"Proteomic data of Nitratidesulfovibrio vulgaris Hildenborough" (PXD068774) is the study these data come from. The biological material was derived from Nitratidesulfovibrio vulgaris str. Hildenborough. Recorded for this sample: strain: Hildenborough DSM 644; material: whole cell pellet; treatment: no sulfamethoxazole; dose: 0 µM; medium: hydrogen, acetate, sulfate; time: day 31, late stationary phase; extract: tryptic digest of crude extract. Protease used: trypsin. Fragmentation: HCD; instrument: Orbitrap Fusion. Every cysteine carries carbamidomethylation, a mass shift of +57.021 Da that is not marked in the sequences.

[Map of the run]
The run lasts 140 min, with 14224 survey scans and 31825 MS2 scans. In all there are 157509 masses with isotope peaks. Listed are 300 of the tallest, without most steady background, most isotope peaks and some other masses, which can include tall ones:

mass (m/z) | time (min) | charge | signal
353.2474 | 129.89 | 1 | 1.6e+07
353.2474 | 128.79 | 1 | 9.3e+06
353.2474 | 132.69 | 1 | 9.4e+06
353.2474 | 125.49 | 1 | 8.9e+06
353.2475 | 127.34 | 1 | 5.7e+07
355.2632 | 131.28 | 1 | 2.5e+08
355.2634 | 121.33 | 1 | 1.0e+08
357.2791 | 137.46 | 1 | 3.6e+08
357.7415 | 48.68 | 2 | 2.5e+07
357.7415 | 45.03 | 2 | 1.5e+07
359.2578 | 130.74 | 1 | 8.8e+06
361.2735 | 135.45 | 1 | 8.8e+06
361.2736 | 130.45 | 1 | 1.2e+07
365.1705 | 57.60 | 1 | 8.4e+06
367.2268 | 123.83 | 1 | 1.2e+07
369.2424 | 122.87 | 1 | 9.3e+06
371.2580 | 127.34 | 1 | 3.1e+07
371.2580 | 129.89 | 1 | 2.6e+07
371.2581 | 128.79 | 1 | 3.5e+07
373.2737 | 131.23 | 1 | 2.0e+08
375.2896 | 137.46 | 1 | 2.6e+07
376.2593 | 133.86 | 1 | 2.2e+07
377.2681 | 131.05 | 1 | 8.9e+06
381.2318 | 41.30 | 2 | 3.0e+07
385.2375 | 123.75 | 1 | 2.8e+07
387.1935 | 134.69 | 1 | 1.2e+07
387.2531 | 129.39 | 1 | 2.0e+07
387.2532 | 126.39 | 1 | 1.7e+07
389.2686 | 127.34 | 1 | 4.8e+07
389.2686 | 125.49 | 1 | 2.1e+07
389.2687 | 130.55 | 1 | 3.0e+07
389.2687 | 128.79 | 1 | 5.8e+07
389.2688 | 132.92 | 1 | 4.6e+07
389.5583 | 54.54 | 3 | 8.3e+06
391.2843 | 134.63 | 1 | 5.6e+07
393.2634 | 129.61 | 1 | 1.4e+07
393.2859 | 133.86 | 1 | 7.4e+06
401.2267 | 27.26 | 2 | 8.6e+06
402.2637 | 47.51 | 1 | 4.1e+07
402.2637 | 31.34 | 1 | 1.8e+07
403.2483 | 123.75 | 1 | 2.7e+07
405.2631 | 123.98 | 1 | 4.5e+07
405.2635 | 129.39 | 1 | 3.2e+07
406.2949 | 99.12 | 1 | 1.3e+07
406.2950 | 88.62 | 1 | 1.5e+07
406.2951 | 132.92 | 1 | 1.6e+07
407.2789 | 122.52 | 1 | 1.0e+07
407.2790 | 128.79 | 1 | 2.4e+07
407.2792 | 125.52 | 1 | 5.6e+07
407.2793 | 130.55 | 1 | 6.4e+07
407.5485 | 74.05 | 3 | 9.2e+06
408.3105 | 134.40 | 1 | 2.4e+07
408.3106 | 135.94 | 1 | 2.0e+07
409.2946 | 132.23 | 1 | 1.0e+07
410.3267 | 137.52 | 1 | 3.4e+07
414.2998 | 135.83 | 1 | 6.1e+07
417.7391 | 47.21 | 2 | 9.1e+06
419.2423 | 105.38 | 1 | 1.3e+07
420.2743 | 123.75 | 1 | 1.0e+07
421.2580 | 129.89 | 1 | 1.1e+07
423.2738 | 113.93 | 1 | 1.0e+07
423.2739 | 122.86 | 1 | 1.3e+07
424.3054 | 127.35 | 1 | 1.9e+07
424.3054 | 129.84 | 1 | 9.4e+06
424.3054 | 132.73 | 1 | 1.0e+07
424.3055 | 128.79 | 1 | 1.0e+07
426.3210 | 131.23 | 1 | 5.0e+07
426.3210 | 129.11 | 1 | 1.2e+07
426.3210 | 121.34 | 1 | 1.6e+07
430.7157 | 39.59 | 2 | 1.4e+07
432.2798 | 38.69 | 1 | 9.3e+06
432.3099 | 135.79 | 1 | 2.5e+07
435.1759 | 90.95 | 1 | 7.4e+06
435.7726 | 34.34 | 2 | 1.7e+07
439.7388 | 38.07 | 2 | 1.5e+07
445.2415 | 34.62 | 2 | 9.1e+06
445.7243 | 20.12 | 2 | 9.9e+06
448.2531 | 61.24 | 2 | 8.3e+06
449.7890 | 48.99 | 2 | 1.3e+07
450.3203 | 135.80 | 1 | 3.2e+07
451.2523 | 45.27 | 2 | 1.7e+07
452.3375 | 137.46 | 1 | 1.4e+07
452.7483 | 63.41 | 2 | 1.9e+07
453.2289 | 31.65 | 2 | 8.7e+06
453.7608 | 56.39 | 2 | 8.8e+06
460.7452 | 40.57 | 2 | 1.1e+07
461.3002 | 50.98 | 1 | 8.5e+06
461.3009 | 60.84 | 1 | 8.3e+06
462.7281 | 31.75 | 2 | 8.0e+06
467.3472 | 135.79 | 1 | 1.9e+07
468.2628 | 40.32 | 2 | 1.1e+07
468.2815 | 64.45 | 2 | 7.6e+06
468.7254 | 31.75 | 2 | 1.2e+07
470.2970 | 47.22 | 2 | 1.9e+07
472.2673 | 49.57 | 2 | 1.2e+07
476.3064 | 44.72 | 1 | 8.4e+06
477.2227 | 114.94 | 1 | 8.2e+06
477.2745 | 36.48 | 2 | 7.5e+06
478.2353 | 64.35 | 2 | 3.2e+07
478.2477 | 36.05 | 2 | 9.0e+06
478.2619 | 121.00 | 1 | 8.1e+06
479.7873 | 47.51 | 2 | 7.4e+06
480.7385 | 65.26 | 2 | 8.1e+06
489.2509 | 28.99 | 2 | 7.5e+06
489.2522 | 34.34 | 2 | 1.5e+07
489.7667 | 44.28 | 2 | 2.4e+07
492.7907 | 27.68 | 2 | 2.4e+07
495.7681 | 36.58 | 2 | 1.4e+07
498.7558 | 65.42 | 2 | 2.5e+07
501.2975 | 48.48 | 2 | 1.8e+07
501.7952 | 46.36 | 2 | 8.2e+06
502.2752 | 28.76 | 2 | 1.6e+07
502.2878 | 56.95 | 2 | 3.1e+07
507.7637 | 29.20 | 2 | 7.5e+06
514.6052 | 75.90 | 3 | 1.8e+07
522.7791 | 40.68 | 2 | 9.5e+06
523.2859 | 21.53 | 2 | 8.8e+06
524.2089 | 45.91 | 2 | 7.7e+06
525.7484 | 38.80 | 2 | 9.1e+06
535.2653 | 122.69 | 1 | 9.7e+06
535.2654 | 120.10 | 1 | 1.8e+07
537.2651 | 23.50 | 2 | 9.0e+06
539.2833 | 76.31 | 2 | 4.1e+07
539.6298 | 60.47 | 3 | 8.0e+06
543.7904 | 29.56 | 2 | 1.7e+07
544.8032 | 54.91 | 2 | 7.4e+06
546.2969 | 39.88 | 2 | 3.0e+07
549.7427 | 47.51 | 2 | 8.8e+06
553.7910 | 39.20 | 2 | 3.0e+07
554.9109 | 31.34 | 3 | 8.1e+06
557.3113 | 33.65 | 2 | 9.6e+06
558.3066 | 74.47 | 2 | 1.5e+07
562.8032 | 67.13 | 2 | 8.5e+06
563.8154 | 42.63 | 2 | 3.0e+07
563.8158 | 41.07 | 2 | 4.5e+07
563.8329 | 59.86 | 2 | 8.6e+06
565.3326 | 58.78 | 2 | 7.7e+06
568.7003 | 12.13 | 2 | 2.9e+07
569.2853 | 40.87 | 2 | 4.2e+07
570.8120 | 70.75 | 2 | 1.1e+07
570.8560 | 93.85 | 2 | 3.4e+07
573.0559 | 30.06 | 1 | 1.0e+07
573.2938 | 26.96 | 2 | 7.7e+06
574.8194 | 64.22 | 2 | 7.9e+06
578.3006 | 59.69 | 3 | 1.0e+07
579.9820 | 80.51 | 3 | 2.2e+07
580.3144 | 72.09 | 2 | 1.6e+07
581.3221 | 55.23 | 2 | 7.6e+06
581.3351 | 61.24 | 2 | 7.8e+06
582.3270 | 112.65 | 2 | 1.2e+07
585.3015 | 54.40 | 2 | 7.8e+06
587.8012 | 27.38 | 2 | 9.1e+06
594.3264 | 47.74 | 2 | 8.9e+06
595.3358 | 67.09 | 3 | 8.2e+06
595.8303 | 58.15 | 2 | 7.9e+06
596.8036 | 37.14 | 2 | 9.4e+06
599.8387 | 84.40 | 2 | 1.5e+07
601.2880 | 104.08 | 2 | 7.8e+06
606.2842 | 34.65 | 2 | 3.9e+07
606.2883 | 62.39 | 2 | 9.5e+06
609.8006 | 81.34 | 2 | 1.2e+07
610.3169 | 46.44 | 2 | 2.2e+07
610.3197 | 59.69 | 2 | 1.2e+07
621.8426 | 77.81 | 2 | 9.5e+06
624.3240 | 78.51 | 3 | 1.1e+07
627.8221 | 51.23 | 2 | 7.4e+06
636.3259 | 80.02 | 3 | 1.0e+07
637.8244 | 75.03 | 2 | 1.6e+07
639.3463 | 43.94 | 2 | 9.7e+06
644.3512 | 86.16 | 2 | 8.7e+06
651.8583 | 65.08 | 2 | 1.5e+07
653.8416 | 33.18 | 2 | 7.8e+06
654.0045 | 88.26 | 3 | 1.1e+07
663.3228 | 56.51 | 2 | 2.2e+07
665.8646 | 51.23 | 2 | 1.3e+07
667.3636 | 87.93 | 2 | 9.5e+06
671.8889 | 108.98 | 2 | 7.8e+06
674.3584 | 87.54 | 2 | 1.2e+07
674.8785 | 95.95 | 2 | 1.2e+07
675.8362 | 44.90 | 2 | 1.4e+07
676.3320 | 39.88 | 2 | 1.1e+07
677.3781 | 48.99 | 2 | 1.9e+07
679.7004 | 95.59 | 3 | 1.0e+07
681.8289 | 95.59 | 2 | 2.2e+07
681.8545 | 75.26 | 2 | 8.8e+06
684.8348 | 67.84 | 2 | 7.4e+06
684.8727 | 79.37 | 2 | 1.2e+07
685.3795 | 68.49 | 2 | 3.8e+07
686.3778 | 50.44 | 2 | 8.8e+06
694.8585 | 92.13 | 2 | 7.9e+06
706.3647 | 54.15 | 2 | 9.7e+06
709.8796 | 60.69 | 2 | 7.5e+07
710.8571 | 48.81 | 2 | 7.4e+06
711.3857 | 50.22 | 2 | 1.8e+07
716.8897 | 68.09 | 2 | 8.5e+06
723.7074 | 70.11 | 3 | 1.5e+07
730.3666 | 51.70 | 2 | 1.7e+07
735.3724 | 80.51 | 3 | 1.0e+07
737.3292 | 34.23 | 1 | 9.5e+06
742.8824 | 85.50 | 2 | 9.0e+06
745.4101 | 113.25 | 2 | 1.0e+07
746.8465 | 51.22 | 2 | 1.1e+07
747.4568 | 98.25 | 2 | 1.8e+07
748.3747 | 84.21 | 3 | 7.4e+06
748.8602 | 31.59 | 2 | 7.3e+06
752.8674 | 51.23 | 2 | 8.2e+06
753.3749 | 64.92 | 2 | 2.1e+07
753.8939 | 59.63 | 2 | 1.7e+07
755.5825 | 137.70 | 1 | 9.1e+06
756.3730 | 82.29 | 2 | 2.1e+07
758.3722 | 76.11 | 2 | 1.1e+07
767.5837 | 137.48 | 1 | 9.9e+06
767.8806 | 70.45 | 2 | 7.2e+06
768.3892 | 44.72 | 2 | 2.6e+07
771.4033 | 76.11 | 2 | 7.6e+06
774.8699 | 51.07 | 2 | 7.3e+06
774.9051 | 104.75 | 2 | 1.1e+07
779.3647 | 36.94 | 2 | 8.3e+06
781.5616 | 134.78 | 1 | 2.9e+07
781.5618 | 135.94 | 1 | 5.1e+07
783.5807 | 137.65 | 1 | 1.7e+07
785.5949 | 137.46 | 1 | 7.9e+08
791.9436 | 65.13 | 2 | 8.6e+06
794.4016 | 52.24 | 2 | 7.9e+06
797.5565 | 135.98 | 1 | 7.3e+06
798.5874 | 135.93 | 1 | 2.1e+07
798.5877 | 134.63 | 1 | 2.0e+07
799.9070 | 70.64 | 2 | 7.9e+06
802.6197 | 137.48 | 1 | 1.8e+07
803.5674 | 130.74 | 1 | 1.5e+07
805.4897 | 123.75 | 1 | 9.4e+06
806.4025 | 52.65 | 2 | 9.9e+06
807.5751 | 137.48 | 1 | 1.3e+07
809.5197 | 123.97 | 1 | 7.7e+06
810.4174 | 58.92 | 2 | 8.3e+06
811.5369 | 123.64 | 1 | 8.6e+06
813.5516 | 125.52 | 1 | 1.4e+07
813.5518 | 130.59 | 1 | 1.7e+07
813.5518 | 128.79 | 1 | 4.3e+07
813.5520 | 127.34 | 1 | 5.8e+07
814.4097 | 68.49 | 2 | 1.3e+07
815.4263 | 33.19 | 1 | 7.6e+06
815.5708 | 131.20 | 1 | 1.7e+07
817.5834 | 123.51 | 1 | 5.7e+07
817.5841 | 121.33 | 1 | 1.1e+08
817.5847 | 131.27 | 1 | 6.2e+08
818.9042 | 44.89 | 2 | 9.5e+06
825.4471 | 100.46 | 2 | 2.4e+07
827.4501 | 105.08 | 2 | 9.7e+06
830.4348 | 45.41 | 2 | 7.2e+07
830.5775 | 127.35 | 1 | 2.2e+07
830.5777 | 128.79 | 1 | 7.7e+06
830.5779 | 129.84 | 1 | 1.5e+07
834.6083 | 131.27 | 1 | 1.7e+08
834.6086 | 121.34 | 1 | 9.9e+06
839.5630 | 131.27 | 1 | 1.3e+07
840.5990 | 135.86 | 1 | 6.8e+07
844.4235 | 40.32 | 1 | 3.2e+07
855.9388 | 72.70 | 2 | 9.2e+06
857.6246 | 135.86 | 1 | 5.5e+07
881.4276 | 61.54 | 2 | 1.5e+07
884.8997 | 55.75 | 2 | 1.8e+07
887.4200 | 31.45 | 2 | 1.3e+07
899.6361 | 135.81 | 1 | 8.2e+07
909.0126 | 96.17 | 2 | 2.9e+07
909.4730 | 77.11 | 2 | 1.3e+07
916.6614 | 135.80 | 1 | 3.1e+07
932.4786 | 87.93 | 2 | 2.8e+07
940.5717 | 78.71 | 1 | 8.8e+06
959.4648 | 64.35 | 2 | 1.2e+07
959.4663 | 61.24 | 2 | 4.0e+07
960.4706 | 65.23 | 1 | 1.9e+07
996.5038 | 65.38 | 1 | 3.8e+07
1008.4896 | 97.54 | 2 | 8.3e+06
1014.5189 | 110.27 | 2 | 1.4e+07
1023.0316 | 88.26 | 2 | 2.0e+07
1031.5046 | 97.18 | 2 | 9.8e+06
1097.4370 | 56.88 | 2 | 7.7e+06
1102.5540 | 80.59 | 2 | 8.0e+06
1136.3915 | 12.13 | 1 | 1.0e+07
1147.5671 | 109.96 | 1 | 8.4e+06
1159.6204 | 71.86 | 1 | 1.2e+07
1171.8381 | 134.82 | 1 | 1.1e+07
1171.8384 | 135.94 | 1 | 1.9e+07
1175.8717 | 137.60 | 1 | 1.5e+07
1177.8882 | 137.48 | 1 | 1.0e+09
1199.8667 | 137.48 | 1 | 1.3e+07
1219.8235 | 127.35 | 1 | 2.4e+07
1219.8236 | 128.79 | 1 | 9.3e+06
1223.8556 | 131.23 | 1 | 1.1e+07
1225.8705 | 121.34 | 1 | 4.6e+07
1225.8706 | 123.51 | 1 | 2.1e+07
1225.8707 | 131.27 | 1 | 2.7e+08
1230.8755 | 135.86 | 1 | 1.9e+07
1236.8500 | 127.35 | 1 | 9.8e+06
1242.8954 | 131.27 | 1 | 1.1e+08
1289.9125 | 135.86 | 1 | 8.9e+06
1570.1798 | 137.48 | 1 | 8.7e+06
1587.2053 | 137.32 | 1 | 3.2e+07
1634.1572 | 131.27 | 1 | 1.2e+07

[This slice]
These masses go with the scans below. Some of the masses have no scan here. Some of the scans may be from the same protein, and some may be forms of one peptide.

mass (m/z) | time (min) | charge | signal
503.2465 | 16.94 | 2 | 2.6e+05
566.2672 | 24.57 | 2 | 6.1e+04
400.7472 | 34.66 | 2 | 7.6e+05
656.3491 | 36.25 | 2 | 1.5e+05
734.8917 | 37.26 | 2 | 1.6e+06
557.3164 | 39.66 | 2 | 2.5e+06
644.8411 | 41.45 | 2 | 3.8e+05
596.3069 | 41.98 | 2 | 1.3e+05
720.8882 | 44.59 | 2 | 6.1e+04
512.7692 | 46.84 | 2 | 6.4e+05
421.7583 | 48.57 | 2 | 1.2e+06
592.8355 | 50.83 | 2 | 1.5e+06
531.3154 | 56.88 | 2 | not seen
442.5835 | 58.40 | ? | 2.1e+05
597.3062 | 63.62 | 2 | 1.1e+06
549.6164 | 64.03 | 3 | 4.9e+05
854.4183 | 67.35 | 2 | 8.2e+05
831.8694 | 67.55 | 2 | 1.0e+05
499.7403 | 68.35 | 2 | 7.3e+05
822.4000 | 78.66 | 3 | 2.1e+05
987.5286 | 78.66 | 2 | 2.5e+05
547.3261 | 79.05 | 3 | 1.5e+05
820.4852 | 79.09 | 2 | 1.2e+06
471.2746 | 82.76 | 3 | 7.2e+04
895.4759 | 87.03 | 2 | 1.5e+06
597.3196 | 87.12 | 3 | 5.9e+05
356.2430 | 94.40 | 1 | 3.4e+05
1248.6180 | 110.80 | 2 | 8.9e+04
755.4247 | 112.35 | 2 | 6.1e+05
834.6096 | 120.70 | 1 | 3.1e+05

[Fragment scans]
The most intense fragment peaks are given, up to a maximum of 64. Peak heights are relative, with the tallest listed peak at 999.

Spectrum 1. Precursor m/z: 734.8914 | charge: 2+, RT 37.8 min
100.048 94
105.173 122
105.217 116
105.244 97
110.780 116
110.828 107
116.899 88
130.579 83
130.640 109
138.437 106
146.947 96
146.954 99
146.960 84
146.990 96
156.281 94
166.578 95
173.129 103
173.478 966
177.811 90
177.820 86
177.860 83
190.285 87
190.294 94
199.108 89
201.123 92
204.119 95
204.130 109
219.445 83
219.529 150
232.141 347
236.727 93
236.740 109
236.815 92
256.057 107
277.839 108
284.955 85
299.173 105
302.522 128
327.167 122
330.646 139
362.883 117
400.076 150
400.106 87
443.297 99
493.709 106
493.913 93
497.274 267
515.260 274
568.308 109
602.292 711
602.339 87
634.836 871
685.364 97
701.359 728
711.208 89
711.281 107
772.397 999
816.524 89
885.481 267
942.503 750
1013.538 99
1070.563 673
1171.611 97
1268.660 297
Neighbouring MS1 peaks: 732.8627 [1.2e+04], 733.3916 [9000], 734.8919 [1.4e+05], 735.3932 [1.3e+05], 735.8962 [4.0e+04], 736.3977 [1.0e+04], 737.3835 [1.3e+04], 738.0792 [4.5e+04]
Possible identities:
  VTPTGAGLAVSPADGR	99%
Peak assignments:
y_2+	232.141
y_5+	515.260
y_6+	602.292
y_7+	701.359
y_8+	772.397
y_9+	885.481
y_10+	942.503
y_11+	1013.538
y_12+	1070.563
y_13+	1171.611
y_14+	1268.660
y_14++	634.836
y_15++	685.364
b_2+	201.123
a_2+	173.129
internal-TP	199.108
internal-GAGL	299.173
internal-PTGA	327.167
internal-PTGAGL	497.274

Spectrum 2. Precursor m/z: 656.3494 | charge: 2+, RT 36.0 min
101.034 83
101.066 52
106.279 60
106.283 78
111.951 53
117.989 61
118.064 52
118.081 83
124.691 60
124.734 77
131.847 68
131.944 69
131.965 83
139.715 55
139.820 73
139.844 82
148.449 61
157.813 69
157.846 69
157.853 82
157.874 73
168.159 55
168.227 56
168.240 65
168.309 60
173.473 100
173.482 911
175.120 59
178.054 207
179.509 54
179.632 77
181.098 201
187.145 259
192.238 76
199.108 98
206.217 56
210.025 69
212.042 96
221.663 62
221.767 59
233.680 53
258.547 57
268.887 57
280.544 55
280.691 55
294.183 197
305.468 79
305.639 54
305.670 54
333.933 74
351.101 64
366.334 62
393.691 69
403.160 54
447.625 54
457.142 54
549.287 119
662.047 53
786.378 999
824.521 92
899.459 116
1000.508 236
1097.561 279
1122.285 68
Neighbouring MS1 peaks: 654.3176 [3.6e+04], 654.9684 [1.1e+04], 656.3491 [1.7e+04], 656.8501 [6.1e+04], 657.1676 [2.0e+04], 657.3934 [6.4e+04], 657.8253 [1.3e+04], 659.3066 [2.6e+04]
Possible identities:
  TLPTLPEEQQR	99%
Peak assignments:
y_1+	175.120
y_6+	786.378
y_6++	393.691
y_7+	899.459
y_8+	1000.508
y_9+	1097.561
y_9++	549.287
b_3-H2O+	294.183
a_2+	187.145

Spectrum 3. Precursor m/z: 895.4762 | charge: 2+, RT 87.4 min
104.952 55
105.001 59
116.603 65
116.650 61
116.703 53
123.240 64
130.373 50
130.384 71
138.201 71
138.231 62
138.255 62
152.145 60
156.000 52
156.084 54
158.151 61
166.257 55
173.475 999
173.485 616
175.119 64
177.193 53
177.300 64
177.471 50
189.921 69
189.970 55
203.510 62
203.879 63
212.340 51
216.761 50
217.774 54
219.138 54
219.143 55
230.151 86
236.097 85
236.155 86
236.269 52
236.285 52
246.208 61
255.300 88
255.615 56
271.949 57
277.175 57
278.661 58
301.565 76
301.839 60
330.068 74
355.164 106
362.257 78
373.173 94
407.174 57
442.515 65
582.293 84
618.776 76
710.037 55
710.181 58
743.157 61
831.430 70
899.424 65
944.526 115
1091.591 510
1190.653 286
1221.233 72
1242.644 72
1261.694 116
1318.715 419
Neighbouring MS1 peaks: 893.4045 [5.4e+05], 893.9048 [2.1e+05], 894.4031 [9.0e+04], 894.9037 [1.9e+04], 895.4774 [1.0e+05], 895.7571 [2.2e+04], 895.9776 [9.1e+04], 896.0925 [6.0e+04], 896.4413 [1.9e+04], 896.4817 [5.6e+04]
Possible identities:
  VGDTVGAVFLQNAETIR	99%
Peak assignments:
y_1+	175.119
y_7+	831.430
y_8+	944.526
y_9+	1091.591
y_10+	1190.653
y_11+	1261.694
y_12+	1318.715
b_4+	373.173
b_4-H2O+	355.164
b_7-H2O+	582.293

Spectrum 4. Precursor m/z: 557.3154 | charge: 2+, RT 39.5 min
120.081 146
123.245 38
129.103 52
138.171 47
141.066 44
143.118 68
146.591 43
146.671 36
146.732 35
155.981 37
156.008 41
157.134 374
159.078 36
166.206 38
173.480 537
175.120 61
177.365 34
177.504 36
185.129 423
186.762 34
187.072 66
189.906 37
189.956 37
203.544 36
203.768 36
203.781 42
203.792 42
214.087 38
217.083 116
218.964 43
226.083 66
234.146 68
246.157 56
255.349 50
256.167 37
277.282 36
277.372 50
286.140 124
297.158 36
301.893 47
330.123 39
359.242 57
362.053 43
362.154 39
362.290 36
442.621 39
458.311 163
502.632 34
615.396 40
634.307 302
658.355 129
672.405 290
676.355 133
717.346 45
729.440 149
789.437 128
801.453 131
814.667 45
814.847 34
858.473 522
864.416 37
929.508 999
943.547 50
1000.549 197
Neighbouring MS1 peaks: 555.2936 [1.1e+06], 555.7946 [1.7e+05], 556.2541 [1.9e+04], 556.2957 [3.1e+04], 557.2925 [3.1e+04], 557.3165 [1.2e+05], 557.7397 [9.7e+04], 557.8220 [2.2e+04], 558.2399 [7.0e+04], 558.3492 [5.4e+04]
Possible identities:
  LAAGEDVVLAR	99%
Peak assignments:
y_1+	175.120
y_2+	246.157
y_3+	359.242
y_4+	458.311
y_6+	672.405
y_7+	801.453
y_8+	858.473
y_9+	929.508
y_10+	1000.549
b_2+	185.129
b_3+	256.167
a_2+	157.134
internal-GE-CO	159.078
internal-GE	187.072

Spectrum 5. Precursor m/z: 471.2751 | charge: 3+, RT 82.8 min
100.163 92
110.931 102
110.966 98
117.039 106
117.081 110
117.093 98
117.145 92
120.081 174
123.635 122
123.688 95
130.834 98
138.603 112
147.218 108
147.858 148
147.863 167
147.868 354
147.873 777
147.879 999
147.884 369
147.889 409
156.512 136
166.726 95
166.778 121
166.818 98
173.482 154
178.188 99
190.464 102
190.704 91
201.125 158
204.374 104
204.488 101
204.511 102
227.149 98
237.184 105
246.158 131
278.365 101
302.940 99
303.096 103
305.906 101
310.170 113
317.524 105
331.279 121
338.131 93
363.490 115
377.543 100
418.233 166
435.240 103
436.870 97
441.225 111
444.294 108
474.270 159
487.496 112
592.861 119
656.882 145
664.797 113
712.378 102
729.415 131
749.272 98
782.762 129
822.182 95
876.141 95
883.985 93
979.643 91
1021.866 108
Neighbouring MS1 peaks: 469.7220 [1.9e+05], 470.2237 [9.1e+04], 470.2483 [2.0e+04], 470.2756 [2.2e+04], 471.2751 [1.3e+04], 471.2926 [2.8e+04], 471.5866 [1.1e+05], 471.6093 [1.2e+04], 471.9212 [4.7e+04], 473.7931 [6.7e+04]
Possible identities:
  VEVRPMLLVEAR	90%
Peak assignments:
y_2+	246.158
y_4+	474.270
y_11++	656.882
b_6+	712.378
b_3-H2O+	310.170
a_2+	201.125

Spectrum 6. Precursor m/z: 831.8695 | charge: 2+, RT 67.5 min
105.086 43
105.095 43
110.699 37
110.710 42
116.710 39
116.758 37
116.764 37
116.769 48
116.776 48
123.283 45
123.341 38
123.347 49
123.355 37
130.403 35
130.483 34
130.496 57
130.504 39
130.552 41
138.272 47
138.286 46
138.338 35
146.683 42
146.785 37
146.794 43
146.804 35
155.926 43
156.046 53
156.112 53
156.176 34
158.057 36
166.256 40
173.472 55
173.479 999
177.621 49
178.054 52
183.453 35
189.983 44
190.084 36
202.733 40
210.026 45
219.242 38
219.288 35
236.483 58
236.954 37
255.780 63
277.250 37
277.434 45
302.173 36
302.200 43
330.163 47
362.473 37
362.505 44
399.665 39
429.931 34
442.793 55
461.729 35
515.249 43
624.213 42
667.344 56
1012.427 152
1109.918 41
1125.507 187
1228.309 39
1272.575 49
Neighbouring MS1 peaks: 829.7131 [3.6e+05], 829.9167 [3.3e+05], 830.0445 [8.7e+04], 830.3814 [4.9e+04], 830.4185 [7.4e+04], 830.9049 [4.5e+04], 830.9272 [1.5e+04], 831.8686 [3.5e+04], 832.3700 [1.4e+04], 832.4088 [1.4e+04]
Possible identities:
  TGMTFLDDDYTVER	90%
Peak assignments:
y_5+	667.344
y_8+	1012.427
y_9+	1125.507
y_10+	1272.575

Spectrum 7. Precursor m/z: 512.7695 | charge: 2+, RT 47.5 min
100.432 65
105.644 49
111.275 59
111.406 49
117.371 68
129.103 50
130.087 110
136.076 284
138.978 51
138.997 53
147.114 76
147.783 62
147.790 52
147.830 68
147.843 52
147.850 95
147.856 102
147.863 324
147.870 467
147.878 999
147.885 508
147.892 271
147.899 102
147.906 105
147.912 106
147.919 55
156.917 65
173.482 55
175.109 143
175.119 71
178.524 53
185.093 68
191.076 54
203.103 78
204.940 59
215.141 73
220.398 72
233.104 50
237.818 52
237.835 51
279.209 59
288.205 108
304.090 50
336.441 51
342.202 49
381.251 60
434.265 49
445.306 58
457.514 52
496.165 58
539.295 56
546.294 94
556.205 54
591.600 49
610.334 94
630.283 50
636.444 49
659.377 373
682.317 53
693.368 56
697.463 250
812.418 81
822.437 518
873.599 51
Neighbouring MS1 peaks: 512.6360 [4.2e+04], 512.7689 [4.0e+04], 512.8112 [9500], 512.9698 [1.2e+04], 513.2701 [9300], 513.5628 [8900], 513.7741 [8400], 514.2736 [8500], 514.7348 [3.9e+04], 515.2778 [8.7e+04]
Possible identities:
  TTYLEELR	98%
Peak assignments:
y_1+	175.119
y_2+	288.205
y_4+	546.294
y_5+	659.377
y_6+	822.437
b_2+	203.103
b_2-H2O+	185.093
a_2+	175.109
imm Y	136.076

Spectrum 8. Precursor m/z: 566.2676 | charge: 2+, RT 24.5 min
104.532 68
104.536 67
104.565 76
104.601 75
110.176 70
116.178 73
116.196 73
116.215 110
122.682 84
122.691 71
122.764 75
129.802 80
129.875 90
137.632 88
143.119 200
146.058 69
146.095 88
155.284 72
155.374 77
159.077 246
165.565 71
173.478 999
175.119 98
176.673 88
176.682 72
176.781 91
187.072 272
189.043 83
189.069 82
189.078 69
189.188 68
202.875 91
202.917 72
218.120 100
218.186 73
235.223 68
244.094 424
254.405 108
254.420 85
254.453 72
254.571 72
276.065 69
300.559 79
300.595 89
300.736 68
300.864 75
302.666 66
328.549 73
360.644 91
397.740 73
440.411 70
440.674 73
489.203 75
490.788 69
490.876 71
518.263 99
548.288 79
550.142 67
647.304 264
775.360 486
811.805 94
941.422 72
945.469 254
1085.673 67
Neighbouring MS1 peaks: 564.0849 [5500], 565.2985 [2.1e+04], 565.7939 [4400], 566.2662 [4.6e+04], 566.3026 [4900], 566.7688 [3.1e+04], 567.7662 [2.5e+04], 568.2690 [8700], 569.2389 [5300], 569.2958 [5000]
Possible identities:
  DAGLQEEVDR	99%
Peak assignments:
y_1+	175.119
y_4+	518.263
y_5+	647.304
y_6+	775.360
y_8+	945.469
b_2+	187.072
b_3+	244.094
a_2+	159.077

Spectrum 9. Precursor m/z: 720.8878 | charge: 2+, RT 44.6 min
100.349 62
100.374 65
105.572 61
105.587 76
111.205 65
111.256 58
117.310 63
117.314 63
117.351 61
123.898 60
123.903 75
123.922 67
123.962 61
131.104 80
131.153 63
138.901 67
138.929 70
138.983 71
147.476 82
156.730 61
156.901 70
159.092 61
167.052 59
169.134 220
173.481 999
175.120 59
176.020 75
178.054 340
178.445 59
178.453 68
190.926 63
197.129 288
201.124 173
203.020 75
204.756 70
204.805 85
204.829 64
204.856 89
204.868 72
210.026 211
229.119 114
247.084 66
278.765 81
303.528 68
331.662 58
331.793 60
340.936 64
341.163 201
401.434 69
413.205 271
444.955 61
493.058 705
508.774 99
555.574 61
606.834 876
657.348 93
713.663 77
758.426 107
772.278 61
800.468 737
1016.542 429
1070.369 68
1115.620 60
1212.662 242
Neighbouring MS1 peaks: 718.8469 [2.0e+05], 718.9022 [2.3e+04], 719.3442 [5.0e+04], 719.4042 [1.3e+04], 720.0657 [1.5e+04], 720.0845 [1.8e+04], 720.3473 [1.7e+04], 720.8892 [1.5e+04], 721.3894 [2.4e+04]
Possible identities:
  VEPVTDPITGEKR	90%
Peak assignments:
y_1+	175.120
y_7+	800.468
y_9+	1016.542
y_9++	508.774
y_10+	1115.620
y_11+	1212.662
y_11++	606.834
b_2+	229.119
a_2+	201.124
internal-PVTD	413.205

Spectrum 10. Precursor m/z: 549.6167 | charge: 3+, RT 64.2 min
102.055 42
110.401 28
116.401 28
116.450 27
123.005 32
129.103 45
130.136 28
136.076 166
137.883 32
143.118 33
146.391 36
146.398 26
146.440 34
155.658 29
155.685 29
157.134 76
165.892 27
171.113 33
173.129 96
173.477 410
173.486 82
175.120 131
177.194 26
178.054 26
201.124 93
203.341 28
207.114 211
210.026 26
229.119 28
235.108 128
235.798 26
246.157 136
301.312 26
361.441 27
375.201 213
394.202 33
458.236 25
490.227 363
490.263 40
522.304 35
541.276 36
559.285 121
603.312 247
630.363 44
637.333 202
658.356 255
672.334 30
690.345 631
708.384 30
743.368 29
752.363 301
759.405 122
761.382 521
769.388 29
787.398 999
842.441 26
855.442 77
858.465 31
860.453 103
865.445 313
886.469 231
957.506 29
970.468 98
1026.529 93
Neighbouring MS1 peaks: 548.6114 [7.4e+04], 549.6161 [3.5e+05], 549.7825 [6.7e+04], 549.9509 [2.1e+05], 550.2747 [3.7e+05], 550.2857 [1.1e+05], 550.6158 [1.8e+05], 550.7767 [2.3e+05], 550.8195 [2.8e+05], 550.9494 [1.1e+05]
Possible identities:
  SDRVTVEVASLDEAR	99%
Peak assignments:
y_1+	175.120
y_2+	246.157
y_3+	375.201
y_4+	490.227
y_5+	603.312
y_6+	690.345
y_7+	761.382
y_8+	860.453
b_4+	458.236
b_5+	559.285
b_6+	658.356
b_7+	787.398
b_7++	394.202
b_8+	886.469
b_9+	957.506
y_6-H2O+	672.334
y_7-H2O+	743.368
y_8-H2O+	842.441
b_5-H2O+	541.276
b_7-H2O+	769.388
b_10-H2O+	1026.529
a_6+	630.363
a_7+	759.405
internal-VA-CO	143.118
internal-VA	171.113
internal-VT-CO	173.129
internal-VT	201.124
internal-VE	229.119
imm E	102.055
Likely also present: AYLDFSIDR [z=2] - b_2+ 235.108, y_4+ 490.263, y_5+ 637.333, y_6+ 752.363, y_7+ 865.445

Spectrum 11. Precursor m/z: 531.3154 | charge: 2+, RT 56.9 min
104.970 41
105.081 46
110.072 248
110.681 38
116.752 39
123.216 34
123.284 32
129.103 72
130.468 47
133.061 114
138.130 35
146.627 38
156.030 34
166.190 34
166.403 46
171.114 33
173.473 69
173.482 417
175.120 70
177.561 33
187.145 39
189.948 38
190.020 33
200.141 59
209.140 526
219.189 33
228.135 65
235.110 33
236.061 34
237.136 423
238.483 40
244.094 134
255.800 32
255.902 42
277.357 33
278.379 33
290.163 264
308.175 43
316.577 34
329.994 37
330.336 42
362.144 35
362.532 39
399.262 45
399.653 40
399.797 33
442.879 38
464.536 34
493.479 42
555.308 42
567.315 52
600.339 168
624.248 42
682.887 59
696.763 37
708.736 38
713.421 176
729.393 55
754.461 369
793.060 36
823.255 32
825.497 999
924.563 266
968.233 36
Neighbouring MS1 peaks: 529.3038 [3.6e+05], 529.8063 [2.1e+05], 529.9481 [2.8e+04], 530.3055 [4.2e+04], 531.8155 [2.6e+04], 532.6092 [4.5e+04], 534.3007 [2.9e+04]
Possible identities:
  HVAPVQALAR	90%
Peak assignments:
y_1+	175.120
y_7+	754.461
y_8+	825.497
y_9+	924.563
b_2+	237.136
b_3+	308.175
b_3-H2O+	290.163
a_2+	209.140
internal-VA	171.114
internal-VQ-CO	200.141
internal-VQ	228.135
imm H	110.072

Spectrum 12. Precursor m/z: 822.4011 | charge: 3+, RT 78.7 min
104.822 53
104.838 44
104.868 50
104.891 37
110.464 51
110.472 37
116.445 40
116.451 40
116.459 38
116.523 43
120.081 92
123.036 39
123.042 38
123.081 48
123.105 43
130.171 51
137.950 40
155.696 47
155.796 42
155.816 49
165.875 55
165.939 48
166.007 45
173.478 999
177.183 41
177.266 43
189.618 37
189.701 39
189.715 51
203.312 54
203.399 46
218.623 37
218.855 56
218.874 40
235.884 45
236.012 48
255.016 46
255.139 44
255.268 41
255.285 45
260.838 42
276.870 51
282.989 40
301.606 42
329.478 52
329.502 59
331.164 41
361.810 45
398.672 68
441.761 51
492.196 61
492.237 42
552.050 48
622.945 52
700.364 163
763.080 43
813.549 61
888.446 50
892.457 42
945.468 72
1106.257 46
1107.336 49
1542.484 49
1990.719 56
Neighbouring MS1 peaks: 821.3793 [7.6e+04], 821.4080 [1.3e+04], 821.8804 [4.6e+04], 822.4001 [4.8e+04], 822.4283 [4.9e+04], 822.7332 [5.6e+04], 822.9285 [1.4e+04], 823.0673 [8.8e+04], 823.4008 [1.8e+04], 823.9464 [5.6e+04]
Possible identities:
  TGATPVFTDVDPATFGTSPEAVER	60%
Peak assignments:
y_6+	700.364
y_8+	888.446
y_9+	945.468
b_4+	331.164
imm F	120.081

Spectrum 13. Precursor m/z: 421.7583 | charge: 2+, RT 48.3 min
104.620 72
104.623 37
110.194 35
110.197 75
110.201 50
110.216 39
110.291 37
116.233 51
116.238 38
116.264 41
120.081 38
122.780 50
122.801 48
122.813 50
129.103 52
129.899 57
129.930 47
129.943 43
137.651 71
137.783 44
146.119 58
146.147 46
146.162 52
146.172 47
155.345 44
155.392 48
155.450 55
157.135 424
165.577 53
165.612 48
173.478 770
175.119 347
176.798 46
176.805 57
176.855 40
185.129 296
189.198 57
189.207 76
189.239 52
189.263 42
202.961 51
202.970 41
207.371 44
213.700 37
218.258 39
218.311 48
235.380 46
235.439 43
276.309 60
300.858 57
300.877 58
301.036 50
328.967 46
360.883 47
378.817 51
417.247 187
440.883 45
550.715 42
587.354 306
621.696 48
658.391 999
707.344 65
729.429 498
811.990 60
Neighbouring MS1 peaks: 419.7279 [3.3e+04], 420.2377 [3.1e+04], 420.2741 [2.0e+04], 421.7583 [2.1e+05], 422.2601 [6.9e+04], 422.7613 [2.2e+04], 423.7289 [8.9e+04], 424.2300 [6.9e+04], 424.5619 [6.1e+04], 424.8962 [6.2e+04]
Possible identities:
  LAAGILER	95%
Peak assignments:
y_1+	175.119
y_3+	417.247
y_5+	587.354
y_6+	658.391
y_7+	729.429
b_2+	185.129
a_2+	157.135

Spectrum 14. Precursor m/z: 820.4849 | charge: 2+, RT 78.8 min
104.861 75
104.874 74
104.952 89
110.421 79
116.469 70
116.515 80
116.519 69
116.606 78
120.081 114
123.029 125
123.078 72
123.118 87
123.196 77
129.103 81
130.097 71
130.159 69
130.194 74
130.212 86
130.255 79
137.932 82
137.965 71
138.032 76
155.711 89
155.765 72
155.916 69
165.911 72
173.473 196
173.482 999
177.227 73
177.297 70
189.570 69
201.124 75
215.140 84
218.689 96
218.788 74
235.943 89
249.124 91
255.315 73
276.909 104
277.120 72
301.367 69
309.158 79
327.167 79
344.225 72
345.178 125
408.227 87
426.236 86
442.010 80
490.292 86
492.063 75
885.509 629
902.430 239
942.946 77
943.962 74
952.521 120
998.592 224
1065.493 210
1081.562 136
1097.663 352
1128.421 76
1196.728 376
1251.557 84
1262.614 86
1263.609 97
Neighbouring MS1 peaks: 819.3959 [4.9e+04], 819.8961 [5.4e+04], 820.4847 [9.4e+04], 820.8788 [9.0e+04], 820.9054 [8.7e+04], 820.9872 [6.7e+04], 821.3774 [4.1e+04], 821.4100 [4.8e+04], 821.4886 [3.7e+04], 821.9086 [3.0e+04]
Possible identities:
  GVSTVVVLPQAVTELK	90%
Peak assignments:
y_4+	490.292
y_8+	885.509
y_9+	998.592
y_10+	1097.663
y_11+	1196.728
b_4+	345.178
b_4-H2O+	327.167
b_5-H2O+	426.236
a_2+	129.103

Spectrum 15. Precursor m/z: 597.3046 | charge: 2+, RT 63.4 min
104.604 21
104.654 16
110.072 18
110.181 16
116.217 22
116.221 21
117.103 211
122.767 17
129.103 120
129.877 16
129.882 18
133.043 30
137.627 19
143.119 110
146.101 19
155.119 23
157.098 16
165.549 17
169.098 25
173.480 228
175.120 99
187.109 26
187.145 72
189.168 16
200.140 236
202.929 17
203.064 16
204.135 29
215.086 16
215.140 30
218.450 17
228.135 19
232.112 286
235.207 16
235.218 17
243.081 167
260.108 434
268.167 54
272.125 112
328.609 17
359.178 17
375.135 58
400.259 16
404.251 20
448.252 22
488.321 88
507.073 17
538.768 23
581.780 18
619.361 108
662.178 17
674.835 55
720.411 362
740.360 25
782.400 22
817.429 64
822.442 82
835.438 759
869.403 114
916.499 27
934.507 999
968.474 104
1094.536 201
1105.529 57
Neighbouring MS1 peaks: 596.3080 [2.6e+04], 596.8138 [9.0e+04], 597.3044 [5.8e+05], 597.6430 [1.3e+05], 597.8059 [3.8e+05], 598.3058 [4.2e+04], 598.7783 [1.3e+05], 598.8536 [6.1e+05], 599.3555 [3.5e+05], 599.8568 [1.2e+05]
Possible identities:
  VCVDTMSLLR	99%
Peak assignments:
y_1+	175.120
y_4+	488.321
y_5+	619.361
y_6+	720.411
y_7+	835.438
y_8+	934.507
y_9+	1094.536
b_2+	260.108
b_3+	359.178
y_7-H2O+	817.429
y_8-H2O+	916.499
y_9-H2O++	538.768
a_2+	232.112
internal-CVD	375.135
imm C(cam)	133.043

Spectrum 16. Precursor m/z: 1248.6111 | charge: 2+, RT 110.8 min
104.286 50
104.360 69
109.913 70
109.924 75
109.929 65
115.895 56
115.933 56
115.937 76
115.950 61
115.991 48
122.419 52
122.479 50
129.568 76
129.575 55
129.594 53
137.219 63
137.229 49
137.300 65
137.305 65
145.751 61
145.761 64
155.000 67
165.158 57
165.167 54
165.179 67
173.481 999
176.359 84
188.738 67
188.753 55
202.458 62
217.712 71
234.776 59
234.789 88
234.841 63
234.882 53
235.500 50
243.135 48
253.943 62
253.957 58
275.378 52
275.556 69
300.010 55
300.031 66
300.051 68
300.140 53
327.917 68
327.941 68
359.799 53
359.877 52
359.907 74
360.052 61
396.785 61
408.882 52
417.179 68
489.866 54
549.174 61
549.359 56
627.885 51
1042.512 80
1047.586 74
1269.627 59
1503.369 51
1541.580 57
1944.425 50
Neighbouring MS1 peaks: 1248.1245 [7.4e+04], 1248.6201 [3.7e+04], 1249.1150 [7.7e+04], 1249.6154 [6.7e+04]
Possible identities: none found

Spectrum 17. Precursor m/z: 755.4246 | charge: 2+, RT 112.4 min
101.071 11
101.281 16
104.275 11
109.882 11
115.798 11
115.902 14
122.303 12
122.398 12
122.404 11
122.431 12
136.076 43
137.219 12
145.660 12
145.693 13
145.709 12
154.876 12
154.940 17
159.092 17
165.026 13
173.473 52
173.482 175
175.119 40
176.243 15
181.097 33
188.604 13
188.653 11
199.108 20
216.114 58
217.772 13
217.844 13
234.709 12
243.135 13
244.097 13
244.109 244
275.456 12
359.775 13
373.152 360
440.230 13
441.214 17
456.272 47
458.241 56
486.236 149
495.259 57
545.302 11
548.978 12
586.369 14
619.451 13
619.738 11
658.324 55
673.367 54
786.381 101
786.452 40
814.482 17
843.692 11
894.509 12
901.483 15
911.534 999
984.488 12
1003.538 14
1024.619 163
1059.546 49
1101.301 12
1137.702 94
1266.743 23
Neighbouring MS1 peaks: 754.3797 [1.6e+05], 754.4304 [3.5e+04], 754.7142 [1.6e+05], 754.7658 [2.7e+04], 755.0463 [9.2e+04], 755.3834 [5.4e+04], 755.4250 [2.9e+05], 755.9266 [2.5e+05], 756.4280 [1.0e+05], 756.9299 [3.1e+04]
Possible identities:
  GWEIIPVENLLAR	99%
Peak assignments:
y_1+	175.119
y_5+	586.369
y_7+	814.482
y_8+	911.534
y_8++	456.272
y_9+	1024.619
y_10+	1137.702
y_11+	1266.743
b_2+	244.109
b_3+	373.152
b_4+	486.236
y_8-NH3+	894.509
a_2+	216.114
a_4+	458.241
internal-EI	243.135
imm W	159.092

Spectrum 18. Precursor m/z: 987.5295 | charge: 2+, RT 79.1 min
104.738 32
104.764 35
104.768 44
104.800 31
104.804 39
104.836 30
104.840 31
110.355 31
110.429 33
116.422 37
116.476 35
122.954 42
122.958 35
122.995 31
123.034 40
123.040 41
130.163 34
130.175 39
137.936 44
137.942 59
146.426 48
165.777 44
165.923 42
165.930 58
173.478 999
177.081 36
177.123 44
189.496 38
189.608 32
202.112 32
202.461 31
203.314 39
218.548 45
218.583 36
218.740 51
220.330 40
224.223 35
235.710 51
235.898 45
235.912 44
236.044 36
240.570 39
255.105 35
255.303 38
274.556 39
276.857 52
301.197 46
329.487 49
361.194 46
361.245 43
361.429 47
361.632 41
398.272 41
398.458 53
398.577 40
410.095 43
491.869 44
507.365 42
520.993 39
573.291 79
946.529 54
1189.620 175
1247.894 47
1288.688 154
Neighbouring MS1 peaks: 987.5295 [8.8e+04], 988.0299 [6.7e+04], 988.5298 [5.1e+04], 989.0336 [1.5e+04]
Possible identities:
  SGSEVLIVGADGATTIATVGR	60%
Peak assignments:
y_10+	946.529
y_13+	1189.620
y_14+	1288.688
b_6+	573.291

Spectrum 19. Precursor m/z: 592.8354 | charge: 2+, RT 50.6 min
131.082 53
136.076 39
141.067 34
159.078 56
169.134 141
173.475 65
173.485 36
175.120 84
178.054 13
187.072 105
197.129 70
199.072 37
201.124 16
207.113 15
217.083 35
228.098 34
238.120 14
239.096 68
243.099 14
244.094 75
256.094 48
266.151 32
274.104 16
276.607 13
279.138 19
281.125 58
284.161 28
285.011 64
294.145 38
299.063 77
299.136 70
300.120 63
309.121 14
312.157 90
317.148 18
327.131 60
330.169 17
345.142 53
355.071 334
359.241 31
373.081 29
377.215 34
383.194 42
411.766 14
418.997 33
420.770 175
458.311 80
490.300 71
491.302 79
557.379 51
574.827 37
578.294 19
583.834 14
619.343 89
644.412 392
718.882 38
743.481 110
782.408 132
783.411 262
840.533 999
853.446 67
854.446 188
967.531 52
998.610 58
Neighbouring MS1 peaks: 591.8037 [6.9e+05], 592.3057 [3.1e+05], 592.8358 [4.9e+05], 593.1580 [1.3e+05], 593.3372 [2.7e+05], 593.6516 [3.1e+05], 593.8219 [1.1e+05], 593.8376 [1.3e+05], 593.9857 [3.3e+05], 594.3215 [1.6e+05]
Possible identities:
  ADGTPVSVVALR	99%
Peak assignments:
y_1+	175.120
y_3+	359.241
y_4+	458.311
y_5+	557.379
y_6+	644.412
y_7+	743.481
y_8+	840.533
y_8++	420.770
y_10+	998.610
b_2+	187.072
b_3+	244.094
b_4+	345.142
y_8-H2O++	411.766
b_4-H2O+	327.131
a_2+	159.078
a_4+	317.148
p-H2O++	583.834
internal-PV-CO	169.134
internal-PV	197.129
internal-DGT-H2O	256.094
internal-PVS-H2O	266.151
internal-DGT	274.104
internal-PVS	284.161
Likely also present: ESLAYELTTR [z=2] - b_2+ 217.083, b_3+ 330.169, y_3+ 377.215, y_4+ 490.300, y_5+ 619.343, y_6+ 782.408, y_7+ 853.446

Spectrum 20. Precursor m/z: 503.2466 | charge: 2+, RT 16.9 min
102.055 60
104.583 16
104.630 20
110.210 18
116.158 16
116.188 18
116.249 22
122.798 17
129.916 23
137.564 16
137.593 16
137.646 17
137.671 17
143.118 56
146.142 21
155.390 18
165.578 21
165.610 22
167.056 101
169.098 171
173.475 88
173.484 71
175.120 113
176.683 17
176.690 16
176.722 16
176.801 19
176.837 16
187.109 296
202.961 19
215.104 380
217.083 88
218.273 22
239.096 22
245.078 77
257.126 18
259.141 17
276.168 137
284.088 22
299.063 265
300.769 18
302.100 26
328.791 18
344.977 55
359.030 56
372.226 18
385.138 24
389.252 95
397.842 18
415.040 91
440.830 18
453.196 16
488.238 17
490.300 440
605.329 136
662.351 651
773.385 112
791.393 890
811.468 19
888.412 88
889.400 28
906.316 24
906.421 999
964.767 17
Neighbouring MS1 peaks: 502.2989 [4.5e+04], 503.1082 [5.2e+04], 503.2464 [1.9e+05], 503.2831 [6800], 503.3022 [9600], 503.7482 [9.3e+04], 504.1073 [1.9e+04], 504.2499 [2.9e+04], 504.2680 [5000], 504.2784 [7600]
Possible identities:
  VDEGDTLTR	99%
Peak assignments:
y_1+	175.120
y_2+	276.168
y_3+	389.252
y_4+	490.300
y_5+	605.329
y_6+	662.351
y_7+	791.393
y_8+	906.421
b_2+	215.104
y_2-NH3+	259.141
y_3-NH3+	372.226
y_7-H2O+	773.385
y_8-H2O+	888.412
y_8-NH3+	889.400
a_2+	187.109
internal-DT	217.083
internal-DE	245.078
internal-DEG-H2O	284.088
internal-DEG	302.100
imm E	102.055

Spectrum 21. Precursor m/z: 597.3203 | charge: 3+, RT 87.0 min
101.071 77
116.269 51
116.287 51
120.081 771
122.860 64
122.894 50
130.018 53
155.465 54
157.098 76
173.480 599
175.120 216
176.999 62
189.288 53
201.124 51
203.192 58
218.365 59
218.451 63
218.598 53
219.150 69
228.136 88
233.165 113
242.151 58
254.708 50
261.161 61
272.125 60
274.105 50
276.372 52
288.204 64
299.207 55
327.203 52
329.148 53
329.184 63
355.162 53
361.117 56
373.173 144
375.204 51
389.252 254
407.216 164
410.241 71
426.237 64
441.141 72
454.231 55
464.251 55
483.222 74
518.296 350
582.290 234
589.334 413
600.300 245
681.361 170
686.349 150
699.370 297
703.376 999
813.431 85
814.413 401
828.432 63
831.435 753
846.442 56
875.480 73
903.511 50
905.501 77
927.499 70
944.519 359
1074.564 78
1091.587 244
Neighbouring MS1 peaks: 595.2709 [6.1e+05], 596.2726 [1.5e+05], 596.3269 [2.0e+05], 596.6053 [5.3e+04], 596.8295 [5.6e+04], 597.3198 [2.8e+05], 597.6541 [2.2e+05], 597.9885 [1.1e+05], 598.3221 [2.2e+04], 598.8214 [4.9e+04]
The same neutral mass as scan 3, at another charge and at about the same time. Shared peaks include scan 3's b_4+, y_1+, y_7+, y_8+ and y_9+.
Possible identities:
  VGDTVGAVFLQNAETIR	99%
Peak assignments:
y_1+	175.120
y_2+	288.204
y_3+	389.252
y_4+	518.296
y_5+	589.334
y_6+	703.376
y_7+	831.435
y_8+	944.519
y_9+	1091.587
b_2+	157.098
b_3+	272.125
b_4+	373.173
b_7+	600.300
b_8+	699.370
b_9+	846.442
y_6-NH3+	686.349
y_7-H2O+	813.431
y_7-NH3+	814.413
y_7-H2O++	407.216
y_8-NH3+	927.499
y_8-NH3++	464.251
y_9-NH3+	1074.564
b_4-H2O+	355.162
b_5-H2O+	454.231
b_7-H2O+	582.290
b_8-H2O+	681.361
b_9-H2O+	828.432
internal-TV	201.124
internal-VGA	228.136
internal-FL-CO	233.165
internal-LQ	242.151
internal-FL	261.161
internal-GDT	274.105
internal-VGAV	327.203
internal-TVGA	329.184
internal-GAVF	375.204
imm Q	101.071
imm F	120.081

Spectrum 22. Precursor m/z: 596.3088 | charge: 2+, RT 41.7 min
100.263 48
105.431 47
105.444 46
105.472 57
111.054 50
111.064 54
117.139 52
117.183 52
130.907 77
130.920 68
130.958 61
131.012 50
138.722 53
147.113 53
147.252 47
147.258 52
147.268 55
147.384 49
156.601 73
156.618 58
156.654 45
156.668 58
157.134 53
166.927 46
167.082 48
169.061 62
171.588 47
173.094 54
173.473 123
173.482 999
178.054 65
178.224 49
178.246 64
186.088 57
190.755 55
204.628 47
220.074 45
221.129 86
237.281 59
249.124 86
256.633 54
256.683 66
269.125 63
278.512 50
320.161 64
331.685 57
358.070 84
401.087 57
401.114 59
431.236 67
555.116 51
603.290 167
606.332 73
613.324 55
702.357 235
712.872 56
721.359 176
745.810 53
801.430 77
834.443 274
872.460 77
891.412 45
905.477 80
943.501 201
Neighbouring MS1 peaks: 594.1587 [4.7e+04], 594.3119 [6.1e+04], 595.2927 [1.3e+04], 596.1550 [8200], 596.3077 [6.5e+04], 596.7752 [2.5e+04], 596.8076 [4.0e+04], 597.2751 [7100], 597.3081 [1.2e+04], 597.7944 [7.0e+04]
Possible identities:
  TFAAVVGDGQAR	99%
Peak assignments:
y_4+	431.236
y_6+	603.290
y_7+	702.357
y_8+	801.430
y_9+	872.460
y_10+	943.501
b_2+	249.124
b_3+	320.161
a_2+	221.129

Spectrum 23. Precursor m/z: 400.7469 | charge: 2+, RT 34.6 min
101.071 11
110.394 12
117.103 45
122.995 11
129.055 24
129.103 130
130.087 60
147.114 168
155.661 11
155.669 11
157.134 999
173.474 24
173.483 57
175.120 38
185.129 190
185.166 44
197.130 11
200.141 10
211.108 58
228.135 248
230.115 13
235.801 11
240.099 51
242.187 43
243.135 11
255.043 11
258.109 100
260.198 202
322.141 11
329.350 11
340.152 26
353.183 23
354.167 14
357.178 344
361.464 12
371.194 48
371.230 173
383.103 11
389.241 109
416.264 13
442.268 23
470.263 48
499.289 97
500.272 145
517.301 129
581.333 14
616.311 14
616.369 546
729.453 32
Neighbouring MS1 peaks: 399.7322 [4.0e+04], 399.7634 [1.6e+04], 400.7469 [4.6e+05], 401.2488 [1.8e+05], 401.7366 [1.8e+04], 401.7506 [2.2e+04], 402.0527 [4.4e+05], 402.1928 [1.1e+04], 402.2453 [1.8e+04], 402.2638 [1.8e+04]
Possible identities:
  AIVQELK	99%
Peak assignments:
y_1+	147.114
y_2+	260.198
y_3+	389.241
y_4+	517.301
y_5+	616.369
y_6+	729.453
b_2+	185.129
y_1-H2O+	129.103
y_1-NH3+	130.087
y_2-H2O+	242.187
y_3-H2O+	371.230
y_4-H2O+	499.289
y_4-NH3+	500.272
a_2+	157.134
internal-VQ-CO	200.141
internal-VQ	228.135
internal-QE-CO	230.115
internal-QE-H2O	240.099
internal-EL	243.135
internal-QE	258.109
internal-QEL-H2O	353.183
internal-VQE	357.178
internal-QEL	371.194
internal-IVQE	470.263
imm Q	101.071

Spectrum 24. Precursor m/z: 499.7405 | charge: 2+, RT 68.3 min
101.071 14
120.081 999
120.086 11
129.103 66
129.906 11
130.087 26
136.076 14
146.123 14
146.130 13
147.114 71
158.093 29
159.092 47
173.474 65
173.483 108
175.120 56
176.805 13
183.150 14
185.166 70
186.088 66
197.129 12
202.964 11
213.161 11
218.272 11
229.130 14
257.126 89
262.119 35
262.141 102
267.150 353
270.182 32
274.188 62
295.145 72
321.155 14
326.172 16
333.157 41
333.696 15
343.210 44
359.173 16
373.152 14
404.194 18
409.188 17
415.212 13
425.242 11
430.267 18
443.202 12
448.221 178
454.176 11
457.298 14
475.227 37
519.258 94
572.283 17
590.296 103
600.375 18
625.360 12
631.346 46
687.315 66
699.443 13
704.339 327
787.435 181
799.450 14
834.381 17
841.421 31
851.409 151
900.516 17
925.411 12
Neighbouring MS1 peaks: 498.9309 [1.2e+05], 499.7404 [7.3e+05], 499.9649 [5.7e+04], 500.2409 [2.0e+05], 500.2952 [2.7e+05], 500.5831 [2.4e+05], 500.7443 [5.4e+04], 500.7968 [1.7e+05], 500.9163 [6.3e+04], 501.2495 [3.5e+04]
Possible identities:
  FFNAAWDK	99%
Peak assignments:
y_1+	147.114
y_2+	262.141
y_3+	448.221
y_4+	519.258
y_5+	590.296
y_6+	704.339
y_7+	851.409
b_2+	295.145
b_3+	409.188
y_1-H2O+	129.103
y_1-NH3+	130.087
y_5-H2O+	572.283
y_6-NH3+	687.315
y_7-NH3+	834.381
a_2+	267.150
internal-NA-CO	158.093
internal-NA	186.088
internal-NAA	257.126
internal-FN	262.119
internal-FNA	333.157
internal-AWD	373.152
internal-FNAA	404.194
imm F	120.081
imm W	159.092
Likely also present: VNNKPVFVVASPVK [z=3] - y_4+ 430.267, y_6+ 600.375, y_7+ 699.443, b_7+ 799.450

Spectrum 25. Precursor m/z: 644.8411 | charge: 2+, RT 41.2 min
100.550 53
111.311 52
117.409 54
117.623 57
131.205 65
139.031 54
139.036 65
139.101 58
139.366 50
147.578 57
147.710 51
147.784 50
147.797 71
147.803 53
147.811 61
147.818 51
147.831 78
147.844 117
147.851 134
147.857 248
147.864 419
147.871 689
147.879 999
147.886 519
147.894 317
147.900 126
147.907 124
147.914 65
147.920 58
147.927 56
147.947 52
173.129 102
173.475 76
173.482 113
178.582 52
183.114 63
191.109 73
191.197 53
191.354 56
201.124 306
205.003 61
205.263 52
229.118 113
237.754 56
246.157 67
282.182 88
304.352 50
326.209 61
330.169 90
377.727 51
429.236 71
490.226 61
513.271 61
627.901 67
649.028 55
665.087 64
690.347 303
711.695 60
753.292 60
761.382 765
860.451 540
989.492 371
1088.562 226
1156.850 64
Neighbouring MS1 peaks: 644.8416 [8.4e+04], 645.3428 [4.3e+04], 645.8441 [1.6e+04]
Relative to scan 10, the neutral mass is about 358.16 Da lighter. Recurring here: scan 10's y_2+, y_4+, y_6+, y_7+ and y_8+. Shifted by that mass: scan 10's b_5+ to 201.124 (b_2+ here), b_7+ to 429.236 (b_4+ here).
Possible identities:
  VTVEVASLDEAR	99%
Peak assignments:
y_2+	246.157
y_4+	490.226
y_6+	690.347
y_7+	761.382
y_8+	860.451
y_9+	989.492
y_10+	1088.562
b_2+	201.124
b_4+	429.236
b_2-H2O+	183.114
b_3-H2O+	282.182
a_2+	173.129
internal-TVE	330.169

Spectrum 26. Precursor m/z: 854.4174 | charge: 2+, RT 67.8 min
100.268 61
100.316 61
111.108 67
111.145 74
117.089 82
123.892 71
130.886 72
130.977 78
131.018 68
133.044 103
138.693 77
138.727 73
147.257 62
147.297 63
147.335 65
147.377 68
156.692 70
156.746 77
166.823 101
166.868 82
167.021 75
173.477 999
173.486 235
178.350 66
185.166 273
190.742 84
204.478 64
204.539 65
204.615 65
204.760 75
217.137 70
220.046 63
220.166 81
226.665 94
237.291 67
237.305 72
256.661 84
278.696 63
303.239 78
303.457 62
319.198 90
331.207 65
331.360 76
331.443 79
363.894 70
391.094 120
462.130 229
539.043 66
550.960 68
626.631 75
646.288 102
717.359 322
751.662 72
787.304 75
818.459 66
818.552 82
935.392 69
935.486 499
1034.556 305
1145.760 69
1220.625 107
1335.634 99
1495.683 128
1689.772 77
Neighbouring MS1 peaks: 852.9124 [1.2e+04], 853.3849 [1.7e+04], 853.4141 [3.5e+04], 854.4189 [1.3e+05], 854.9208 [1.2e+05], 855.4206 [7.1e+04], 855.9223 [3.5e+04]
Possible identities:
  VLCDDAVCTLELTAK	90%
Peak assignments:
y_3+	319.198
y_8+	935.486
y_9+	1034.556
y_11+	1220.625
y_12+	1335.634
y_13+	1495.683
a_2+	185.166
internal-CDD	391.094
internal-CDDA	462.130
imm C(cam)	133.044

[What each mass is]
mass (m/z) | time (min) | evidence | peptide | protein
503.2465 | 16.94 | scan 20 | VDEGDTLTR | psd
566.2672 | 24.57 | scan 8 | DAGLQEEVDR | Aminotransferase, DegT/DnrJ/EryC1/StrS family (Q72F78)
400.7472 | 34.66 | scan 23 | AIVQELK | Predicted 3-dehydroquinate synthase (Q72EV7)
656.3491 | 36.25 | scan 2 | TLPTLPEEQQR | Aminotransferase, DegT/DnrJ/EryC1/StrS family (Q72F78)
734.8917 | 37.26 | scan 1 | VTPTGAGLAVSPADGR | psd
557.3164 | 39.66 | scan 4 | LAAGEDVVLAR | Predicted 3-dehydroquinate synthase (Q72EV7)
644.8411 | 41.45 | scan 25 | VTVEVASLDEAR | Predicted 3-dehydroquinate synthase (Q72EV7)
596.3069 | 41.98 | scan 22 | TFAAVVGDGQAR | Aminotransferase, DegT/DnrJ/EryC1/StrS family (Q72F78)
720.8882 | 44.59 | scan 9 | VEPVTDPITGEKR | psd
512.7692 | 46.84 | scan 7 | TTYLEELR | Predicted 3-dehydroquinate synthase (Q72EV7)
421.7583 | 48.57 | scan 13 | LAAGILER | Predicted 3-dehydroquinate synthase (Q72EV7)
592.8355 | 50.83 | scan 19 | ADGTPVSVVALR | Predicted 3-dehydroquinate synthase (Q72EV7)
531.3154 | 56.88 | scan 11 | HVAPVQALAR | Predicted 3-dehydroquinate synthase (Q72EV7)
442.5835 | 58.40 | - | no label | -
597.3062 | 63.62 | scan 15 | VCVDTMSLLR | Predicted 3-dehydroquinate synthase (Q72EV7)
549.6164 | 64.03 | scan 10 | SDRVTVEVASLDEAR | Predicted 3-dehydroquinate synthase (Q72EV7)
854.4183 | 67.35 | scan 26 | VLCDDAVCTLELTAK | Predicted 3-dehydroquinate synthase (Q72EV7)
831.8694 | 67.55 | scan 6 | TGMTFLDDDYTVER | Aminotransferase, DegT/DnrJ/EryC1/StrS family (Q72F78)
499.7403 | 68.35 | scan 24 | FFNAAWDK | psd
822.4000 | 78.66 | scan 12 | TGATPVFTDVDPATFGTSPEAVER (uncertain) | Aminotransferase, DegT/DnrJ/EryC1/StrS family (Q72F78), if the peptide is right
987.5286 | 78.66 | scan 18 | SGSEVLIVGADGATTIATVGR (uncertain) | Predicted 3-dehydroquinate synthase (Q72EV7), if the peptide is right
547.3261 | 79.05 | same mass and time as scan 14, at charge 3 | GVSTVVVLPQAVTELK | Predicted 3-dehydroquinate synthase (Q72EV7)
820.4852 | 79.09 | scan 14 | GVSTVVVLPQAVTELK | Predicted 3-dehydroquinate synthase (Q72EV7)
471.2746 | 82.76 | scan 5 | VEVRPMLLVEAR | Predicted 3-dehydroquinate synthase (Q72EV7)
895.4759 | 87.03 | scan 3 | VGDTVGAVFLQNAETIR | Predicted 3-dehydroquinate synthase (Q72EV7)
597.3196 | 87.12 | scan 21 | VGDTVGAVFLQNAETIR | Predicted 3-dehydroquinate synthase (Q72EV7)
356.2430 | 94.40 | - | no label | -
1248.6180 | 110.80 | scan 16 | no label | -
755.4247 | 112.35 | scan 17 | GWEIIPVENLLAR | Predicted 3-dehydroquinate synthase (Q72EV7)
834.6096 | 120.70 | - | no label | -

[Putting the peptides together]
- Scans 1, 9, 20 and 24: 4 peptides of Phosphatidylserine decarboxylase proenzyme (psd, Q726X7). These scans cover residues 55-70, 74-86, 119-126 and 163-171 of its 217 residues.
- Scans 2, 6, 8 and 22: 4 peptides of Aminotransferase, DegT/DnrJ/EryC1/StrS family (DVU_0336, Q72F78). These scans cover residues 63-74, 219-228, 232-242 and 279-292 of its 446 residues. Scan 12 may belong here too.
- Scans 3, 4, 5, 7, 10, 11, 13, 14, 15, 17, 19, 21, 23, 25 and 26: 14 peptides of Predicted 3-dehydroquinate synthase (DVU_0461, Q72EV7). These scans cover residues 33-42, 45-59, 69-138, 163-172, 222-229, 253-281 and 285-296 of its 323 residues. Scan 18 may belong here too.